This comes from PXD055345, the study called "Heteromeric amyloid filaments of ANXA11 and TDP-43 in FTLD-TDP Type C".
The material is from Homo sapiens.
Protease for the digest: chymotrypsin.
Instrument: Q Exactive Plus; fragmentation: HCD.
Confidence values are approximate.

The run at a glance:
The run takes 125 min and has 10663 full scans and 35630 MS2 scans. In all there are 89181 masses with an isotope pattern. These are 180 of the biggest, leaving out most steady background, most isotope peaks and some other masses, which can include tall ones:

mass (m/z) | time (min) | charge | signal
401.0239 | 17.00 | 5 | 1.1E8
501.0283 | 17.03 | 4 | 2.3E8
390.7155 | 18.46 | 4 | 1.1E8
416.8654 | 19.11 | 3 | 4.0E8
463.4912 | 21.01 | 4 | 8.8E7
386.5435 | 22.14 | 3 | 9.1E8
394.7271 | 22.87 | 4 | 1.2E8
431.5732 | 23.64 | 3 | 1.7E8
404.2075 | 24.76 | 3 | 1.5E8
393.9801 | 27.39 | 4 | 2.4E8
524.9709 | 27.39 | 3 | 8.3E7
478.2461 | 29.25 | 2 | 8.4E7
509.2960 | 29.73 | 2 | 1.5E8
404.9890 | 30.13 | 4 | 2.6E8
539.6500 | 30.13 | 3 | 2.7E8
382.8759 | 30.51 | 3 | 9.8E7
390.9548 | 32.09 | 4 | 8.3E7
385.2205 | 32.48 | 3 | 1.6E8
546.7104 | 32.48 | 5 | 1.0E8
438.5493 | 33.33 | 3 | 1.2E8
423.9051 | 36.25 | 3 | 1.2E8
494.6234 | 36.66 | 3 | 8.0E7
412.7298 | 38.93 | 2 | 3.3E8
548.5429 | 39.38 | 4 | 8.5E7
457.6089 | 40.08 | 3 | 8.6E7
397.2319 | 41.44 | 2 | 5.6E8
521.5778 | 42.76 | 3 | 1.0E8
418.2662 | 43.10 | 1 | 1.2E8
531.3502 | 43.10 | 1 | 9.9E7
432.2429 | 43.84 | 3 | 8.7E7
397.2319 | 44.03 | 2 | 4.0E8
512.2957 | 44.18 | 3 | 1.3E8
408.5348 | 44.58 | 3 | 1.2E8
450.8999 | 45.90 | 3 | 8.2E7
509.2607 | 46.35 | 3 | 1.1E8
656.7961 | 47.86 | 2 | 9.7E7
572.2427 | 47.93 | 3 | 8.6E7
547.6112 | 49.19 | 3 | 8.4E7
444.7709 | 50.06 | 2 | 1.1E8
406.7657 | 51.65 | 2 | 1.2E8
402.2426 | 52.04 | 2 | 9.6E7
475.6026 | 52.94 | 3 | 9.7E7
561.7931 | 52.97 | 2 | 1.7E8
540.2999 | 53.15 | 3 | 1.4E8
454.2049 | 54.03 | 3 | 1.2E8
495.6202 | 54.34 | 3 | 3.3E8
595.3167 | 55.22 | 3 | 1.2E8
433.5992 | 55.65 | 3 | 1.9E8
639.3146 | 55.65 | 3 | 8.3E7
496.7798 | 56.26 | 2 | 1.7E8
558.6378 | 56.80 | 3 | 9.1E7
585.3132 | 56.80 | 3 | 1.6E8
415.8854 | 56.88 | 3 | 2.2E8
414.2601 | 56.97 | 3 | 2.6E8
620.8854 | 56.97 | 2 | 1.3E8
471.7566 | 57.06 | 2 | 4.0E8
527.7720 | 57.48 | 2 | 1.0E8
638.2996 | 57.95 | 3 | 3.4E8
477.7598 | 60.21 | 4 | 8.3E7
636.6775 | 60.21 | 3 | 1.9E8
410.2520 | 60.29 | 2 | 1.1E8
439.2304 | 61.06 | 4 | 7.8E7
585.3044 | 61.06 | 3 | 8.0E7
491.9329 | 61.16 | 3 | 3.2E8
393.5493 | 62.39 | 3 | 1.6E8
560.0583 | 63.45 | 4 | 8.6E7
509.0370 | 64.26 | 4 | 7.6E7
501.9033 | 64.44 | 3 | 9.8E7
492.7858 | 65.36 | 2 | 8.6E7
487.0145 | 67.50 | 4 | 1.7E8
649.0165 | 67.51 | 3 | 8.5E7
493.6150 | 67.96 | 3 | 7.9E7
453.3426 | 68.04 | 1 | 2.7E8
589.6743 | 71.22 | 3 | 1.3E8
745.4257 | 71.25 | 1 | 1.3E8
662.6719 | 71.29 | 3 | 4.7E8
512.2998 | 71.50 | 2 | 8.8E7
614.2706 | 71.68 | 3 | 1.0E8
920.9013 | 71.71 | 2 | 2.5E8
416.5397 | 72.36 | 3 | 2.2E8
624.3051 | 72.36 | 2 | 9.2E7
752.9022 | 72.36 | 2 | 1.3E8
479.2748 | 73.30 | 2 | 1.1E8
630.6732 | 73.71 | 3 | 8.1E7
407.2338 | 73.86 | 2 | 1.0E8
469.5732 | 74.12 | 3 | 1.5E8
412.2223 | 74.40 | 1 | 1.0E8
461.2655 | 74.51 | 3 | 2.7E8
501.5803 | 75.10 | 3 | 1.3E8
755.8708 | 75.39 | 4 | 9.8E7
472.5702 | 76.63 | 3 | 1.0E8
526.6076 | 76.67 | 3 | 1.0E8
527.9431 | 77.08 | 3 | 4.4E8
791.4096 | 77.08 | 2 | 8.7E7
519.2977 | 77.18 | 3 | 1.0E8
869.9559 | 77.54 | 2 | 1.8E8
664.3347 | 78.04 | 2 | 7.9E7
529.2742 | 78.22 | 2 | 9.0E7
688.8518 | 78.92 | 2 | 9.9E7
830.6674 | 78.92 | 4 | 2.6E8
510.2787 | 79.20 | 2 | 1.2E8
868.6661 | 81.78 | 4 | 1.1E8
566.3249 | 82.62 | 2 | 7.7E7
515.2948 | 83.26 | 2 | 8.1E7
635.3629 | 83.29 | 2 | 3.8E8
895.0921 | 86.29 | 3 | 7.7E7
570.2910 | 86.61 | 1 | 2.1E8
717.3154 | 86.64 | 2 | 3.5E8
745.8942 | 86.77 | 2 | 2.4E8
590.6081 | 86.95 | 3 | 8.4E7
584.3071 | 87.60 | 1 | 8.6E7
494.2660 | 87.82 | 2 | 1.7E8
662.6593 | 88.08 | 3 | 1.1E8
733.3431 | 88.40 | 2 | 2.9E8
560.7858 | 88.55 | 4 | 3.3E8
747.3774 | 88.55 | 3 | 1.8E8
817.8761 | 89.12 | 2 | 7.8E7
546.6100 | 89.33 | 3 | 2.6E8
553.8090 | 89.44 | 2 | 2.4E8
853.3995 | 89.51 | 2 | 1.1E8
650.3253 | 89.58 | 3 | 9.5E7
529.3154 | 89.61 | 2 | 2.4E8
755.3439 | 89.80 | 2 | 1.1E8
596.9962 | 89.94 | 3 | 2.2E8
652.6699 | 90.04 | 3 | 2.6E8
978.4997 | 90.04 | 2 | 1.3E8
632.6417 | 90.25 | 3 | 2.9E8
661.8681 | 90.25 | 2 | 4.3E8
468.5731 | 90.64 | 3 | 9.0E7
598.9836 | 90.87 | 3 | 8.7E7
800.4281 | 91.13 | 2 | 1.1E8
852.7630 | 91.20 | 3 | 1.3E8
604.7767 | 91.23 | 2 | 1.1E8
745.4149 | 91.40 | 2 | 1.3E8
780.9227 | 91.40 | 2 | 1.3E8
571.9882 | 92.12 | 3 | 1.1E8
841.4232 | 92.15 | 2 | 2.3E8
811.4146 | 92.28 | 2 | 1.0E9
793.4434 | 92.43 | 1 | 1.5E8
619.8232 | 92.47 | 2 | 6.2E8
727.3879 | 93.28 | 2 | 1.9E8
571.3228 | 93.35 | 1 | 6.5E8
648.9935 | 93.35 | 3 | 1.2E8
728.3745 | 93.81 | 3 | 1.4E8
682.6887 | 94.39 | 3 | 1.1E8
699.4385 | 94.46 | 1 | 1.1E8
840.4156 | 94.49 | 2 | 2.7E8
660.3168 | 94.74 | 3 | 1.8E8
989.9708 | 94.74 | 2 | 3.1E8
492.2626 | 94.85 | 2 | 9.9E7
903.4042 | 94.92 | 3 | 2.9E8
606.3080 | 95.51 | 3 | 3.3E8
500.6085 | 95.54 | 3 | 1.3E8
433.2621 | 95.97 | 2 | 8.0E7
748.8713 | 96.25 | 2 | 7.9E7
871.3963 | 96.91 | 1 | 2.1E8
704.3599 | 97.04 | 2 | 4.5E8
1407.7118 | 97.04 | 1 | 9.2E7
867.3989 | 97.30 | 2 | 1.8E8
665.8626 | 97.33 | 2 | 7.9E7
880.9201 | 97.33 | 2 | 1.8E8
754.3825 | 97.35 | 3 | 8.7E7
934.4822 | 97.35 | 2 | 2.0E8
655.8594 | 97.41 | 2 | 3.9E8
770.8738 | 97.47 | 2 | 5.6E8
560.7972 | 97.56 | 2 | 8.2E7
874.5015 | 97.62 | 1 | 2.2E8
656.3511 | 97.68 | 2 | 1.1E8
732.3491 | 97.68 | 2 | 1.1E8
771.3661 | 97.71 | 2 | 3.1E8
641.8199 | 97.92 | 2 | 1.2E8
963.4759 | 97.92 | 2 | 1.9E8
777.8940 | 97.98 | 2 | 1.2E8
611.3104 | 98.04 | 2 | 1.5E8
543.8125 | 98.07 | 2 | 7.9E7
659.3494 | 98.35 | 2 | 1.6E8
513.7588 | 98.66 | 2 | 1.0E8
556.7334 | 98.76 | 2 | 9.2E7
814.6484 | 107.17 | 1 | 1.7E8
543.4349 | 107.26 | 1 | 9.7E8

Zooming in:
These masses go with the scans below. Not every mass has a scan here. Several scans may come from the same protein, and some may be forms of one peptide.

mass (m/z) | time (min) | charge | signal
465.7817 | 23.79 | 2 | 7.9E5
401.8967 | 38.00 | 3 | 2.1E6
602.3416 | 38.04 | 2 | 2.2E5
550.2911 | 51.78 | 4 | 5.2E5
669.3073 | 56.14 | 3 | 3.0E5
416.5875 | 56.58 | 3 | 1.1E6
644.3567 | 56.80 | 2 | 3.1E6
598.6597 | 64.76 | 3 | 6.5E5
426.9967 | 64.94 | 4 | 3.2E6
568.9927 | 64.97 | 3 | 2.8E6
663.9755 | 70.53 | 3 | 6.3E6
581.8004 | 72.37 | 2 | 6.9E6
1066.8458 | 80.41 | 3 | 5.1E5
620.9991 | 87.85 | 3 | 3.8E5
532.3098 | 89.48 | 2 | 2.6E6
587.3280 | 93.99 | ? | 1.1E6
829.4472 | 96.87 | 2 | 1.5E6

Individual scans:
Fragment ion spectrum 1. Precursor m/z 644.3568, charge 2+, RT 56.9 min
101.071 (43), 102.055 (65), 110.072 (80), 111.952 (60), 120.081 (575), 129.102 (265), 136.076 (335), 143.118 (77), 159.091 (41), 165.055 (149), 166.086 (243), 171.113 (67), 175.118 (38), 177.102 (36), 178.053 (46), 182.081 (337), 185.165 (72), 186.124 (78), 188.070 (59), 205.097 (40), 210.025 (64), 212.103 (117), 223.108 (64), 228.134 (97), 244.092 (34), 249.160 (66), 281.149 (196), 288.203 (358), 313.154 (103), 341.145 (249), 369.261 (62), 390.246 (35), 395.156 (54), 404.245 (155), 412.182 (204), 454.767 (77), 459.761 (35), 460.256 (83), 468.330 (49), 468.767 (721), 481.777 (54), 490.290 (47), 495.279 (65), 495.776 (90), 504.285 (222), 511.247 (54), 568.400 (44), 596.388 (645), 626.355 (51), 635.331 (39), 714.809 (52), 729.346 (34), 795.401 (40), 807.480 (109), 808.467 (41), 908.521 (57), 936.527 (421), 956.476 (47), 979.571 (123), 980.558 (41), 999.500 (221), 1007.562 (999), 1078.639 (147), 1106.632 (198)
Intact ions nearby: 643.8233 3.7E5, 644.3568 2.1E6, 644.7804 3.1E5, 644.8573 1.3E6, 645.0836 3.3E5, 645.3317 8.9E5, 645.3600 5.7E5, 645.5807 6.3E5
Explained peaks:
m/z 101.071: immonium Q
m/z 102.055: immonium E
m/z 136.076: immonium Y
m/z 143.118: int AV-28
m/z 171.113: int AV
m/z 182.081: y1
m/z 185.165: a2
m/z 212.103: int PN
m/z 228.134: int VQ
m/z 244.092: int NE
m/z 281.149: y2
m/z 341.145: int PNE
m/z 369.261: b3
m/z 404.245: b7^2
m/z 412.182: int PNEA
m/z 459.761: b8-18^2
m/z 460.256: b8-17^2
m/z 468.330: b4
m/z 468.767: b8^2
m/z 495.279: b9-18^2
m/z 495.776: b9-17^2
m/z 504.285: b9^2
m/z 511.247: int PNEAV
m/z 596.388: b5
m/z 807.480: b7
m/z 936.527: b8
m/z 979.571: a9
m/z 1007.562: b9
m/z 1078.639: a10
m/z 1106.632: b10
Interpretation: VIRVQPNEAVY
Match probability: 0.99
Next best: none found

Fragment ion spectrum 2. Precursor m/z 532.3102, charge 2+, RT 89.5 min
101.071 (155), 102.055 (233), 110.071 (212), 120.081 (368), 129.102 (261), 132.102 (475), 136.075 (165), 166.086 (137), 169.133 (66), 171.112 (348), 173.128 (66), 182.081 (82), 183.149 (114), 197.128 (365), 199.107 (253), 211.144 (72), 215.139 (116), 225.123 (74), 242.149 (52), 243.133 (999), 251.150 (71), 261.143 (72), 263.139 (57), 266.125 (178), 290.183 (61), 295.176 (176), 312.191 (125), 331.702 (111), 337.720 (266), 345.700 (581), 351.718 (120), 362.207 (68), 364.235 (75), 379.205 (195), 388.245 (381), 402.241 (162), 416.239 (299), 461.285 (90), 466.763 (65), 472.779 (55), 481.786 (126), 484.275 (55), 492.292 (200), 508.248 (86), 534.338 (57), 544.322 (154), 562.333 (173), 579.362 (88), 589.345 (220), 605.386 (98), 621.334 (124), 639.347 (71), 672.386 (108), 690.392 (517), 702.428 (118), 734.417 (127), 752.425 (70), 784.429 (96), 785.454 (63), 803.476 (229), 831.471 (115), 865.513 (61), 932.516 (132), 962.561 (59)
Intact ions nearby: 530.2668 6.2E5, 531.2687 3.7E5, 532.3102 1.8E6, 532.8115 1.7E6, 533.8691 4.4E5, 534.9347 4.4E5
Explained peaks:
m/z 101.071: immonium Q
m/z 102.055: immonium E
m/z 110.071: immonium H
m/z 132.102: y1
m/z 171.112: a2
m/z 183.149: int PL-28
m/z 199.107: b2
m/z 211.144: int PL
m/z 242.149: int QI
m/z 243.133: y2-18
m/z 251.150: int LH
m/z 261.143: y2
m/z 266.125: int HQ
m/z 312.191: b3
m/z 345.700: b6^2
m/z 364.235: int LLH
m/z 379.205: int LHQ
m/z 402.241: b7^2
m/z 461.285: int PLLH
m/z 466.763: b8^2
m/z 472.779: y8-18^2
m/z 481.786: y8^2
m/z 484.275: y4-18
m/z 492.292: int LLHQ
m/z 508.248: int HQIE
m/z 534.338: a5
m/z 544.322: b5-18
m/z 562.333: b5
m/z 589.345: int PLLHQ
m/z 621.334: y5-18
m/z 639.347: y5
m/z 672.386: b6-18
m/z 690.392: b6
m/z 702.428: int PLLHQI
m/z 734.417: y6-18
m/z 752.425: y6
m/z 803.476: b7
m/z 865.513: y7
m/z 932.516: b8
m/z 962.561: y8
Interpretation: TPLLHQIEL
Match probability: 0.99
Next best: none found

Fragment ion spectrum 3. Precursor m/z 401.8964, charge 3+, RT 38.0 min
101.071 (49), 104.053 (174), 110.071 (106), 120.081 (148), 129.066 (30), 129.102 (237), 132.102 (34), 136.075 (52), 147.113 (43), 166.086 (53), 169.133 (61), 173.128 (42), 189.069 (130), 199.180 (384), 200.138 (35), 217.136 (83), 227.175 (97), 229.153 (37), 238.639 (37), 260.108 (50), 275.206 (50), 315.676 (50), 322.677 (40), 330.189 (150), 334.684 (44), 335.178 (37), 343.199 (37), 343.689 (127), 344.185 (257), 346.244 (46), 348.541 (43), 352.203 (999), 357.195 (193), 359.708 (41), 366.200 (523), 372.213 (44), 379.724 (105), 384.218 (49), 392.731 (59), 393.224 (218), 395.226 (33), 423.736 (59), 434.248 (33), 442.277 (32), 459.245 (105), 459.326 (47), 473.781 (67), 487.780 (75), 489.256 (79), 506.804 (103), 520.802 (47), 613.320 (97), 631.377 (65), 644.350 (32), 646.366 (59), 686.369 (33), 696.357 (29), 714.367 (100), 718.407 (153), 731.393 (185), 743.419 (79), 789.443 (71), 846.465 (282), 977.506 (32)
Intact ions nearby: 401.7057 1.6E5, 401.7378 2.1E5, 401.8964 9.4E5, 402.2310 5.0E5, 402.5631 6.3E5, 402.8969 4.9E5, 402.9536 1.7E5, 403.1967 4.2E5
Explained peaks:
m/z 104.053: immonium M
m/z 129.102: y1-18
m/z 147.113: y1
m/z 199.180: a2
m/z 227.175: b2
m/z 260.108: int MGA
m/z 275.206: y2
m/z 346.244: y3
m/z 359.708: y7^2
m/z 395.226: y8^2
m/z 423.736: y9^2
m/z 459.326: y4
m/z 489.256: y10^2
m/z 631.377: y6
m/z 718.407: y7
m/z 789.443: y8
m/z 846.465: y9
m/z 977.506: y10
Interpretation: IIMGASGDLAKK
Match probability: 0.99
Next best: none found

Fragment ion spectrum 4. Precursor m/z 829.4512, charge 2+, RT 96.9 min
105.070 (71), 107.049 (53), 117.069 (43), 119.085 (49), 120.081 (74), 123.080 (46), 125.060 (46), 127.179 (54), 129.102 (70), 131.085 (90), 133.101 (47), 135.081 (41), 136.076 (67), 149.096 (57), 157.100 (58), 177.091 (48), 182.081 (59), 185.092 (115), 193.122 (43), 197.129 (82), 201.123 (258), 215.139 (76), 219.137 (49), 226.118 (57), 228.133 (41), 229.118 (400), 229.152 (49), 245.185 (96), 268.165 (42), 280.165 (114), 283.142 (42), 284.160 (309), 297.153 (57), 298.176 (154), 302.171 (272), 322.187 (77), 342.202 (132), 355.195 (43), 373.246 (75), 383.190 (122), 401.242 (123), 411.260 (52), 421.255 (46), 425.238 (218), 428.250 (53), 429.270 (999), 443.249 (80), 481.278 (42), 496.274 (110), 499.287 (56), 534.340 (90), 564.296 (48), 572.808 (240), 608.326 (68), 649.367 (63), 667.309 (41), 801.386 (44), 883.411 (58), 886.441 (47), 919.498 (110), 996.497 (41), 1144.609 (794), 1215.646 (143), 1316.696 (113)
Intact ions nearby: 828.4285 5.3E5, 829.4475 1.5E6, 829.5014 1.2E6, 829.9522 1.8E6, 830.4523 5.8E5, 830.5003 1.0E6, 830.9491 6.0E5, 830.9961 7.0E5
Explained peaks:
m/z 120.081: immonium F
m/z 197.129: int LT-18
m/z 201.123: a2
m/z 215.139: int LT
m/z 226.118: int PQ
m/z 229.118: b2
m/z 283.142: int PQG
m/z 297.153: int APQ
m/z 322.187: y2
m/z 342.202: b3
m/z 421.255: y3
m/z 425.238: b4-18
m/z 443.249: b4
m/z 496.274: b5-18
m/z 534.340: y4
m/z 564.296: y10-17^2
m/z 572.808: y10^2
m/z 608.326: y11^2
m/z 649.367: y5
m/z 919.498: y8
m/z 1144.609: y10
m/z 1215.646: y11
m/z 1316.696: y12
Interpretation: DLLTAPQGNVDLVRF
Match probability: 0.99
Next best: none found

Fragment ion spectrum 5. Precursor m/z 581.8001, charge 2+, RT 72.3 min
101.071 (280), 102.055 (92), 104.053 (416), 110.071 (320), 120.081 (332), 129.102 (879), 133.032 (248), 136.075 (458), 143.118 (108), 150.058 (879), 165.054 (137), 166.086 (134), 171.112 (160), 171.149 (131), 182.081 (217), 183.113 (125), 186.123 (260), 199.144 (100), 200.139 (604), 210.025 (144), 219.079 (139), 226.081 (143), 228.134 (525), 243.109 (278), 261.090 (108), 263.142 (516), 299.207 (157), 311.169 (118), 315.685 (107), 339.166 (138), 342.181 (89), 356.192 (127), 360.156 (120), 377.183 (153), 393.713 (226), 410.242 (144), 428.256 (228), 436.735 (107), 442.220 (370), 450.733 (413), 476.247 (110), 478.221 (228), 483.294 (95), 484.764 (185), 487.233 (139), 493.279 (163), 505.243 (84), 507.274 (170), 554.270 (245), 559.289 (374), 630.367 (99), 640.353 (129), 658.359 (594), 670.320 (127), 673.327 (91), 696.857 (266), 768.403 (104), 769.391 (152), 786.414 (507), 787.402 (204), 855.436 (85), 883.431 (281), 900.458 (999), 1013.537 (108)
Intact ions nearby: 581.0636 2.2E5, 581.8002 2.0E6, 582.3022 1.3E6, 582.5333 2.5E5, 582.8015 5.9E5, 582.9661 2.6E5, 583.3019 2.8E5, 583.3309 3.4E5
Explained peaks:
m/z 101.071: immonium Q
m/z 102.055: immonium E
m/z 104.053: immonium M
m/z 143.118: a2
m/z 150.058: y1
m/z 171.112: b2
m/z 186.123: int GK
m/z 200.139: int VQ-28
m/z 228.134: int VQ
m/z 243.109: int QN
m/z 261.090: int EM
m/z 263.142: y2
m/z 299.207: b3
m/z 356.192: int QNL
m/z 360.156: y3-17
m/z 377.183: y3
m/z 393.713: b7^2
m/z 410.242: b4-18
m/z 442.220: b8-17^2
m/z 450.733: b8^2
m/z 487.233: y4-18
m/z 505.243: y4
m/z 507.274: b9^2
m/z 559.289: b5
m/z 630.367: a6
m/z 640.353: b6-18
m/z 658.359: b6
m/z 768.403: b7-18
m/z 769.391: b7-17
m/z 786.414: b7
m/z 883.431: b8-17
m/z 900.458: b8
m/z 1013.537: b9
Interpretation: LGKEMVQNLM
Match probability: 0.99
Next best: none found

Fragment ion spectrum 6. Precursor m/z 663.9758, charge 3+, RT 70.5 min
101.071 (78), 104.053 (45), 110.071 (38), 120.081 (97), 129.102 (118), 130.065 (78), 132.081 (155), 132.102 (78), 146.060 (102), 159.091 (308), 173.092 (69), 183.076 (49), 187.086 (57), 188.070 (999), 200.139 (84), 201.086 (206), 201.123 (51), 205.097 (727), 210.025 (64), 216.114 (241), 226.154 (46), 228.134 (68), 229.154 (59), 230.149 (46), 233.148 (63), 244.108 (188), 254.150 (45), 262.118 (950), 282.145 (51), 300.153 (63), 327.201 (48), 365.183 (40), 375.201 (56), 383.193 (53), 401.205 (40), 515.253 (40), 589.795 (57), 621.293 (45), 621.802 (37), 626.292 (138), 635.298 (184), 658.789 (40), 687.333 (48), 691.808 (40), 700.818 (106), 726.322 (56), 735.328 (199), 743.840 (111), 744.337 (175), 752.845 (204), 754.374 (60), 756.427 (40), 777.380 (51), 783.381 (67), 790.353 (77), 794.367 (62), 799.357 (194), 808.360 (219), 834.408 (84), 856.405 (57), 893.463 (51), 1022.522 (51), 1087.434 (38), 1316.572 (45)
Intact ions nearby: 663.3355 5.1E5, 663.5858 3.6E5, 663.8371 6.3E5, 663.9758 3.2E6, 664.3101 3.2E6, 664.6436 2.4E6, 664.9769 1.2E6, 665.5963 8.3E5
Explained peaks:
m/z 101.071: immonium Q
m/z 104.053: immonium M
m/z 110.071: immonium H
m/z 159.091: immonium W
m/z 173.092: a2
m/z 183.076: b2-18
m/z 187.086: y1-18
m/z 200.139: int NI-28
m/z 201.086: b2
m/z 201.123: int VT
m/z 205.097: y1
m/z 228.134: int NI
m/z 230.149: int TK
m/z 244.108: y2-18
m/z 262.118: y2
m/z 282.145: b3-18
m/z 300.153: b3
m/z 375.201: y3
m/z 383.193: b4-18
m/z 401.205: b4
m/z 626.292: b11-18^2
m/z 635.298: b11^2
m/z 691.808: b12-18^2
m/z 700.818: b12^2
m/z 735.328: b13-18^2
m/z 744.337: b13^2
m/z 756.427: b7
m/z 799.357: b14-18^2
m/z 808.360: b14^2
m/z 1022.522: b9
Interpretation: EAVTKNIHESC[Carbamidomethyl]MSQIGW
Match probability: 0.99
Next best: none found

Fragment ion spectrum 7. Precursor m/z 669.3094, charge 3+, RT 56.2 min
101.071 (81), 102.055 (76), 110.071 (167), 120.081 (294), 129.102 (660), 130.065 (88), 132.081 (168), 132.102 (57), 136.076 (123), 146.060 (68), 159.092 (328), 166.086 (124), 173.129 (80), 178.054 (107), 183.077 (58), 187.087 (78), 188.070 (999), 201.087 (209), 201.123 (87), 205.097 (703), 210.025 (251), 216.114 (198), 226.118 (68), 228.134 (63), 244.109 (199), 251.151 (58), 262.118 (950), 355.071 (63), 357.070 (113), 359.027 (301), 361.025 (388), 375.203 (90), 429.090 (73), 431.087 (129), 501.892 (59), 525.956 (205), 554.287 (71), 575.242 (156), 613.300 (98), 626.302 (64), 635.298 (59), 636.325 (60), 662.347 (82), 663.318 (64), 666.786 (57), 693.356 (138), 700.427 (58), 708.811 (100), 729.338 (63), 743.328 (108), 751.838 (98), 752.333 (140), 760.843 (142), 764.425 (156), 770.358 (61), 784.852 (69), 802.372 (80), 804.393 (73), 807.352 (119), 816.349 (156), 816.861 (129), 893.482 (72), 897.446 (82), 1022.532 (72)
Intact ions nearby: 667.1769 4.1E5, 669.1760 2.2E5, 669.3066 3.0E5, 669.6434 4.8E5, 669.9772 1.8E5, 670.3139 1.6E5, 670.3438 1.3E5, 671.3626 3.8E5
Compared with scan 6, the neutral mass is about 16.00 Da heavier. Shared peaks include that scan's b2, b9, b11^2, y1, y2 and y3. Moved by the same mass, divided by the ion's charge: that scan's b12^2 to 708.811, b13^2 to 752.333.
Explained peaks:
m/z 101.071: immonium Q
m/z 102.055: a1
m/z 110.071: immonium H
m/z 159.092: immonium W
m/z 183.077: b2-18
m/z 187.087: y1-18
m/z 201.087: b2
m/z 205.097: y1
m/z 244.109: y2-18
m/z 262.118: y2
m/z 375.203: y3
m/z 635.298: b11^2
m/z 708.811: b12^2
m/z 743.328: b13-18^2
m/z 752.333: b13^2
m/z 807.352: b14-18^2
m/z 893.482: b8
m/z 1022.532: b9
Interpretation: EAVTKNIHESC[Carbamidomethyl]M[Oxidation]SQIGW
Match probability: 0.99
Next best: none found

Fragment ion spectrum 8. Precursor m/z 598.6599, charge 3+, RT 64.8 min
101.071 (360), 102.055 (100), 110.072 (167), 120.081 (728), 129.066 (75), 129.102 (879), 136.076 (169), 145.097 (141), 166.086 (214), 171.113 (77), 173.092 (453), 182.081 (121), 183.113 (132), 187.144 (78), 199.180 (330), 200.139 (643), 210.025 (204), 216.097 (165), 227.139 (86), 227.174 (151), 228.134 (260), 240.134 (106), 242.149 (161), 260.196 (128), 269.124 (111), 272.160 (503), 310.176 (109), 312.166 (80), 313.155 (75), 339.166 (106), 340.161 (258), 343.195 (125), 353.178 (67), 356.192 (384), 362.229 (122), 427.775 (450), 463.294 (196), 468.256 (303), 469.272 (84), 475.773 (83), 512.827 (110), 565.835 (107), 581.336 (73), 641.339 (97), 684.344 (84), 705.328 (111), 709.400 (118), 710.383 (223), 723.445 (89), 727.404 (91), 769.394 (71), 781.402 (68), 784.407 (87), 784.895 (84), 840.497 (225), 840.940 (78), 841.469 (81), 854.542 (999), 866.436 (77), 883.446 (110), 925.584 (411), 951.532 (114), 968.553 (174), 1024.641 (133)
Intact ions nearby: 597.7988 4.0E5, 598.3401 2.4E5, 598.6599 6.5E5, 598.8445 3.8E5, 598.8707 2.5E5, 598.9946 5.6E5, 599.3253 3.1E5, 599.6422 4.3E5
Explained peaks:
m/z 101.071: immonium Q
m/z 102.055: immonium E
m/z 136.076: immonium Y
m/z 182.081: y1
m/z 199.180: a2
m/z 227.174: b2
m/z 310.176: y2
m/z 684.344: y11^2
m/z 781.402: y6
m/z 784.407: y13^2
m/z 840.940: y14^2
Interpretation: ILSLKNSEQETLQKY
Match probability: 0.80
Next best: something unlisted (0.20)

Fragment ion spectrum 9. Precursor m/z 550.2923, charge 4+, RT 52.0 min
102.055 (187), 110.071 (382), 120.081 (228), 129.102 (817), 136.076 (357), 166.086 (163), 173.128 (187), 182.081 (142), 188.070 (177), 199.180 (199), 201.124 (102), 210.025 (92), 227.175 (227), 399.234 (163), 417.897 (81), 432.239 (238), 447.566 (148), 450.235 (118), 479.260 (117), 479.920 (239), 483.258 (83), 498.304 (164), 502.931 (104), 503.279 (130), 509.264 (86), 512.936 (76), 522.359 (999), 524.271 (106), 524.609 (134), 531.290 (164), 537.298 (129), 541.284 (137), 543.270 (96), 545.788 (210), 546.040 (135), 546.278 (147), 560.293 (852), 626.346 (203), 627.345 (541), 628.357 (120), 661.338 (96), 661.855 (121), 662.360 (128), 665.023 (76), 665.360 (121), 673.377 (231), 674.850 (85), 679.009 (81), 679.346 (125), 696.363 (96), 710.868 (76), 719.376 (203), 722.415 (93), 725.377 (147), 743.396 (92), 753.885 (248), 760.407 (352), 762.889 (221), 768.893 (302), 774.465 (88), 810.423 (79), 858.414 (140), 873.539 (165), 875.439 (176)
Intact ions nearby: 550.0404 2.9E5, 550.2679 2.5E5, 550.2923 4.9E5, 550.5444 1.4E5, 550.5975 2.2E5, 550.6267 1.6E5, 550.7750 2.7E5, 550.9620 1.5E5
Explained peaks:
m/z 102.055: immonium E
m/z 399.234: b3
m/z 417.897: b10^3
m/z 432.239: y3
m/z 479.920: b12^3
m/z 498.304: b4
m/z 524.271: y13^3
m/z 524.609: y13^3 iso1
m/z 543.270: y4-17
m/z 545.788: precursor-17^4
m/z 546.040: precursor-17^4 iso1
m/z 560.293: y4
m/z 626.346: b10^2
m/z 627.345: b5
m/z 661.855: b11^2
m/z 662.360: b11^2 iso1
m/z 665.023: b17^3
m/z 665.360: b17^3 iso1
m/z 673.377: y5
m/z 710.868: b12-17^2
m/z 719.376: b12^2
m/z 753.885: b13-18^2
m/z 760.407: y6
m/z 762.889: b13^2
m/z 810.423: b14-18^2
m/z 858.414: y7-17
m/z 875.439: y7
Interpretation: RELVEPRKQDADSLQRAW at M+1
Match probability: 0.99
Next best: none found

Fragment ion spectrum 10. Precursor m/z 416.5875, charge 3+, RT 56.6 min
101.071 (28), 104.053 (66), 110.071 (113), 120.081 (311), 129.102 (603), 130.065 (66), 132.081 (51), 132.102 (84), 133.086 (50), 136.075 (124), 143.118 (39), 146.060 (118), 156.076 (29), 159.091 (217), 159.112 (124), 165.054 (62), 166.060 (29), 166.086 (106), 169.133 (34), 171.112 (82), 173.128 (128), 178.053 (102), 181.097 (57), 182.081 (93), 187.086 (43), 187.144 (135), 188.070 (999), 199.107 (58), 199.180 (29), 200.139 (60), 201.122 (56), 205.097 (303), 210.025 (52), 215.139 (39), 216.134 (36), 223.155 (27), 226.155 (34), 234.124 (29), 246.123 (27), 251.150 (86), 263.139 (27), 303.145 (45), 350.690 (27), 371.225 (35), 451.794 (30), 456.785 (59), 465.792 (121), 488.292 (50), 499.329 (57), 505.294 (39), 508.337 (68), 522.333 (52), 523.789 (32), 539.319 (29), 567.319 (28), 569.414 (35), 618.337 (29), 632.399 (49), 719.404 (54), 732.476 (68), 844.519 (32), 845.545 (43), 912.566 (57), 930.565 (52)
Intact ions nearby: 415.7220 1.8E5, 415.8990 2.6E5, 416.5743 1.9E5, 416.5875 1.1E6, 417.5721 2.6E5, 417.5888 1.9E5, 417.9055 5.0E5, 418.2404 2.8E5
Explained peaks:
m/z 136.075: immonium Y
m/z 159.091: immonium W
m/z 187.086: y1-18
m/z 200.139: b2
m/z 205.097: y1
m/z 456.785: b8-18^2
m/z 465.792: b8^2
m/z 522.333: b9^2
m/z 569.414: b5
m/z 732.476: b6
m/z 912.566: b8-18
m/z 930.565: b8
Interpretation: AKKKIYPTIW
Match probability: 0.90
Next best: none found

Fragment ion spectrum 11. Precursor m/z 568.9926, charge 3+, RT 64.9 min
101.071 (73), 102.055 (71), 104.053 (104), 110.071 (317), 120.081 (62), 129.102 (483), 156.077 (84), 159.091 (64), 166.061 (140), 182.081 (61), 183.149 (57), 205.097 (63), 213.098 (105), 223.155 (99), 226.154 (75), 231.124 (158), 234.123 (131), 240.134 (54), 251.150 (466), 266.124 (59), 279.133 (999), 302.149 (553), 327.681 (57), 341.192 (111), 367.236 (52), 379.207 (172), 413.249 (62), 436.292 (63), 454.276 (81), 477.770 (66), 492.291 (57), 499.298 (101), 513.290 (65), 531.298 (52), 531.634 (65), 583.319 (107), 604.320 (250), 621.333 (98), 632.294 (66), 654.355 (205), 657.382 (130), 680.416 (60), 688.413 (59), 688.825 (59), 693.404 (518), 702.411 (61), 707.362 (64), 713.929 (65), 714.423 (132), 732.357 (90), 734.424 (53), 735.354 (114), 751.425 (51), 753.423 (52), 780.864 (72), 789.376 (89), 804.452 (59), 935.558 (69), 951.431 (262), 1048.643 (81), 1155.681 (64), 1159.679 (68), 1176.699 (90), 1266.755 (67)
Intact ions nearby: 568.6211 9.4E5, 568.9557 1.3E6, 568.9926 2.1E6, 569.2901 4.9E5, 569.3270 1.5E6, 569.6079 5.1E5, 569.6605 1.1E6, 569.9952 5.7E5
Explained peaks:
m/z 101.071: immonium Q
m/z 102.055: immonium E
m/z 110.071: immonium H
m/z 182.081: y1
m/z 223.155: a2
m/z 251.150: b2
m/z 279.133: y2
m/z 379.207: b3
m/z 413.249: y7-17^2
m/z 436.292: int PKPI
m/z 477.770: y8-17^2
m/z 492.291: b4
m/z 531.298: y13^3
m/z 531.634: y13^3 iso1
m/z 621.333: b5
m/z 657.382: b11^2
m/z 713.929: b12^2
m/z 714.423: y6
m/z 734.424: b6
Interpretation: LHQIELEKPKPIPY
Match probability: 0.99
Next best: none found

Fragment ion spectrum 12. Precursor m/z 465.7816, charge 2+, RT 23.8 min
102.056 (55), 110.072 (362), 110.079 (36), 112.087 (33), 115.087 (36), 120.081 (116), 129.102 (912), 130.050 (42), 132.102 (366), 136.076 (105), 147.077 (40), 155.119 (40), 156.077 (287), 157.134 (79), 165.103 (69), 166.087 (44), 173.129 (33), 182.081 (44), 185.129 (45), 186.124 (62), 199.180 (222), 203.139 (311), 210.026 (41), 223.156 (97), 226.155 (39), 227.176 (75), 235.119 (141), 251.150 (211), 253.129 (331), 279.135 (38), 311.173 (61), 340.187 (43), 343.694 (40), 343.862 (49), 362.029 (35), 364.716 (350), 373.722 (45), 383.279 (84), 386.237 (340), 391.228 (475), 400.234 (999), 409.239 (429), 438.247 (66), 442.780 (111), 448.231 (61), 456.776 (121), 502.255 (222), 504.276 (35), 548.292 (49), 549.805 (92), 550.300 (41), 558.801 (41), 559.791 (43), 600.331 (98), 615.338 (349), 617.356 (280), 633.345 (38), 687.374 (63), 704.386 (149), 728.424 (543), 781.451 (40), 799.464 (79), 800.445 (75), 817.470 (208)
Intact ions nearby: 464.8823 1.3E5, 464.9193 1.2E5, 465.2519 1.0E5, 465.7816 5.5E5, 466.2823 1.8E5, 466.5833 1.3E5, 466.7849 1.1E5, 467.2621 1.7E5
Explained peaks:
m/z 112.087: immonium R-17
m/z 132.102: y1
m/z 185.129: y2-18
m/z 186.124: int GK
m/z 199.180: a2
m/z 203.139: y2
m/z 227.176: b2
m/z 364.716: b6^2
m/z 383.279: b3
m/z 391.228: b7-18^2
m/z 400.234: b7^2
m/z 409.239: y7^2
m/z 456.776: precursor-18^2
m/z 502.255: int RC[Carbamidomethyl]GK
m/z 548.292: y5
m/z 600.331: b5
m/z 704.386: y6
m/z 728.424: b6
m/z 781.451: b7-18
m/z 799.464: b7
m/z 800.445: y7-17
m/z 817.470: y7
Interpretation: ILRC[Carbamidomethyl]GKAL
Match probability: 0.99
Next best: none found

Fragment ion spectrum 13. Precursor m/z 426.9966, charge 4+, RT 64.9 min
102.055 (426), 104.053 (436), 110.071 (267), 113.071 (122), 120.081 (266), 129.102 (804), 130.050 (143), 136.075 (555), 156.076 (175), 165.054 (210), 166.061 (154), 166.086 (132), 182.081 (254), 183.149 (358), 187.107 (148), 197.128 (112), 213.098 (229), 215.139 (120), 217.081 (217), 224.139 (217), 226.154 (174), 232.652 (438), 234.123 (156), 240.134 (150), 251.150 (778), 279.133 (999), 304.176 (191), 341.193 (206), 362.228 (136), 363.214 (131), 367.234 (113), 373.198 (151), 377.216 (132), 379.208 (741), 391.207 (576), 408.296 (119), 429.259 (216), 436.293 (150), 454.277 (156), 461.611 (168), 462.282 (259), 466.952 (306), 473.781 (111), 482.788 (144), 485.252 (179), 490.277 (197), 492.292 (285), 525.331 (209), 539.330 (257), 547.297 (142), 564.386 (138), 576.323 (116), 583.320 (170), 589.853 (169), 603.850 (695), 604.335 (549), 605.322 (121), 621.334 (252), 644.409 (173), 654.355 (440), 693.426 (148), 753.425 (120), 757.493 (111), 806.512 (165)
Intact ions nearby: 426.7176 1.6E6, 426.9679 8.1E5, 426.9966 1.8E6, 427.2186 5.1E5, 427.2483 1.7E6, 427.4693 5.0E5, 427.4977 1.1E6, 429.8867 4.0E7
The same neutral mass as scan 11, in a different charge state and at about the same time. The peaks in common include that scan's b2, b3, b4, b5, y1 and y2.
Explained peaks:
m/z 102.055: immonium E
m/z 110.071: immonium H
m/z 136.075: immonium Y
m/z 182.081: y1
m/z 251.150: b2
m/z 279.133: y2
m/z 379.208: b3
m/z 436.293: int PKPI
m/z 492.292: b4
m/z 621.334: b5
Interpretation: LHQIELEKPKPIPY
Match probability: 0.90
Next best: none found

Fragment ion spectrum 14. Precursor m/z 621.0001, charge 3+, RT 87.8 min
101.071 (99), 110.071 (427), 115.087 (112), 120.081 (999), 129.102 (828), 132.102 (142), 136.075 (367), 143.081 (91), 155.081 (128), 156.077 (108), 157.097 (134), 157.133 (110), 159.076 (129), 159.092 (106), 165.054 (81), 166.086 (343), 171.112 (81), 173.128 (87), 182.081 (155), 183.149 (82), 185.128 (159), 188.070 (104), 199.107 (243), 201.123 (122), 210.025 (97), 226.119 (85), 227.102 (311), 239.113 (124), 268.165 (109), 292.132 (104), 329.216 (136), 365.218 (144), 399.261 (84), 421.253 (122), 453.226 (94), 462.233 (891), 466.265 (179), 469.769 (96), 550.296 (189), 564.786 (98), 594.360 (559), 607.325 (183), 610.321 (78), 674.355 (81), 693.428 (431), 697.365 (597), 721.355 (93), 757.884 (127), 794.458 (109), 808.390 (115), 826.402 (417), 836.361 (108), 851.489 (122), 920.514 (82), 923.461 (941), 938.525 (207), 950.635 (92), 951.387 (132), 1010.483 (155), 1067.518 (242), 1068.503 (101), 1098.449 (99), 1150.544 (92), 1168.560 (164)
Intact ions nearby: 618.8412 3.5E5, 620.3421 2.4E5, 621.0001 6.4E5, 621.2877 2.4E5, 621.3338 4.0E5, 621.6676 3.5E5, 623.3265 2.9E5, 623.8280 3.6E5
Explained peaks:
m/z 120.081: immonium F
m/z 159.076: int TG
m/z 166.086: y1
m/z 171.112: int AV
m/z 173.128: int VT-28
m/z 199.107: int TP
m/z 201.123: int VT
m/z 227.102: int PE
m/z 268.165: int PAV
m/z 329.216: b3
m/z 365.218: int PPAV
m/z 421.253: y3
m/z 453.226: y7-18^2
m/z 462.233: y7^2
m/z 466.265: int PPAVT
m/z 469.769: b10^2
m/z 550.296: y4
m/z 594.360: b6
m/z 693.428: b7
m/z 697.365: y5
m/z 757.884: y14-18^2
m/z 808.390: y6-18
m/z 826.402: y6
m/z 851.489: b9
m/z 920.514: b10-18
m/z 923.461: y7
m/z 938.525: b10
m/z 1010.483: y8
m/z 1067.518: y9
m/z 1150.544: y10-18
m/z 1168.560: y10
Interpretation: KVTPPAVTGSPEFERVF
Match probability: 0.99
Next best: none found

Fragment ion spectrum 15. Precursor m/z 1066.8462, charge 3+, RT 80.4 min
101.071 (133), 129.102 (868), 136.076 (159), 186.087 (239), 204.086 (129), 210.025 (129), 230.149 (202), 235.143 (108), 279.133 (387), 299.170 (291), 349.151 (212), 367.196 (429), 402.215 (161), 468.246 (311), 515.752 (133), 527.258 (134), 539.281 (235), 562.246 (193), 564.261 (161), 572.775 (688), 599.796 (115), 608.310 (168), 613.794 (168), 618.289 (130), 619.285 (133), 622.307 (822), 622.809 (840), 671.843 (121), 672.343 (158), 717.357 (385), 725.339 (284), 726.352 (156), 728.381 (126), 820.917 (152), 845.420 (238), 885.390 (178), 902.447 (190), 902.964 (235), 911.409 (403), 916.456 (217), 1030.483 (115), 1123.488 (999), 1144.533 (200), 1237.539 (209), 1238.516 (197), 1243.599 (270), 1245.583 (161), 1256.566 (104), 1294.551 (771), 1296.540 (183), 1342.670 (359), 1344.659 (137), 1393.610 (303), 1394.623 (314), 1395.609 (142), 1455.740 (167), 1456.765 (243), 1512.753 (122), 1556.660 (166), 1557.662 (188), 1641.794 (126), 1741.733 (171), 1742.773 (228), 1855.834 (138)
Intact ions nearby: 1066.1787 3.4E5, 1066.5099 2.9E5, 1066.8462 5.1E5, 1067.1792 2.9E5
Explained peaks:
m/z 101.071: immonium Q
m/z 136.076: immonium Y
m/z 186.087: int AN
m/z 230.149: int TK
m/z 299.170: int VQA
m/z 349.151: int GQY
m/z 367.196: y3
m/z 402.215: b3
m/z 468.246: y4
m/z 515.752: b9^2
m/z 539.281: y5
m/z 562.246: y11^2
m/z 564.261: b10-17^2
m/z 572.775: b10^2
m/z 613.794: b11-17^2
m/z 618.289: b5
m/z 622.307: b11^2
m/z 622.809: b11^2 iso1
m/z 671.843: b12^2
m/z 672.343: b12^2 iso1
m/z 717.357: b6
m/z 725.339: y7
m/z 728.381: b13^2
m/z 820.917: b15^2
m/z 845.420: b7
m/z 902.447: b16^2
m/z 911.409: y9
m/z 916.456: b8
m/z 1030.483: b9
m/z 1123.488: y11
m/z 1144.533: b10
m/z 1237.539: y12
m/z 1243.599: b11
m/z 1294.551: y13
m/z 1342.670: b12
m/z 1393.610: y14
m/z 1394.623: y14 iso1
m/z 1455.740: b13
m/z 1556.660: y15
m/z 1557.662: y15 iso1
m/z 1741.733: y17
Interpretation: KC[Carbamidomethyl]ISEVQANNVVLGQYVGNPDGEGEATKGY at M+2
Match probability: 0.99
Next best: none found

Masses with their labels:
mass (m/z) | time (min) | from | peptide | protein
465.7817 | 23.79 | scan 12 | ILRC[Carbamidomethyl]GKAL | G6PD
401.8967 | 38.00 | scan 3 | IIMGASGDLAKK | G6PD
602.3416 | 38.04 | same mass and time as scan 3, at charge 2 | IIMGASGDLAKK | G6PD
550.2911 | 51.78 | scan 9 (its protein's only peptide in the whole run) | RELVEPRKQDADSLQRAW at M+1 | FDPS (rests on one peptide)
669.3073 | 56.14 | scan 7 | EAVTKNIHESC[Carbamidomethyl]M[Oxidation]SQIGW | G6PD
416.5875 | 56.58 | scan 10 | AKKKIYPTIW | G6PD
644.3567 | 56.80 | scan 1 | VIRVQPNEAVY | G6PD
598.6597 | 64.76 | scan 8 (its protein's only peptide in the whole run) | ILSLKNSEQETLQKY (uncertain) | NBAS, if the peptide is right (rests on one peptide)
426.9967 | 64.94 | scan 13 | LHQIELEKPKPIPY | G6PD
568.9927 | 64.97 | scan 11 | LHQIELEKPKPIPY | G6PD
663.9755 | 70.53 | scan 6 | EAVTKNIHESC[Carbamidomethyl]MSQIGW | G6PD
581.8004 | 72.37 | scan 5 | LGKEMVQNLM | G6PD
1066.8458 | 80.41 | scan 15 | KC[Carbamidomethyl]ISEVQANNVVLGQYVGNPDGEGEATKGY at M+2 | G6PD
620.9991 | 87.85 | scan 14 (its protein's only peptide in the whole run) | KVTPPAVTGSPEFERVF | MGST2 (rests on one peptide)
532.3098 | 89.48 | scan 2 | TPLLHQIEL | G6PD
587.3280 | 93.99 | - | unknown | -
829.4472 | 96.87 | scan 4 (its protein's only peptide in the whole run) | DLLTAPQGNVDLVRF | FDPS (rests on one peptide)

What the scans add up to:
- Scans 1, 2, 3, 5, 6, 7, 10, 11, 12, 13 and 15: 9 peptides of Glucose-6-phosphate 1-dehydrogenase (G6PD, P11413). These scans cover residues 35-53, 148-164, 203-212, 293-322, 355-362, 391-401 and 466-482 of its 515 residues.
- Scans 4 and 9: 2 peptides of Farnesyl pyrophosphate synthase (FDPS, P14324). These scans cover residues 135-152 and 240-254 of its 419 residues.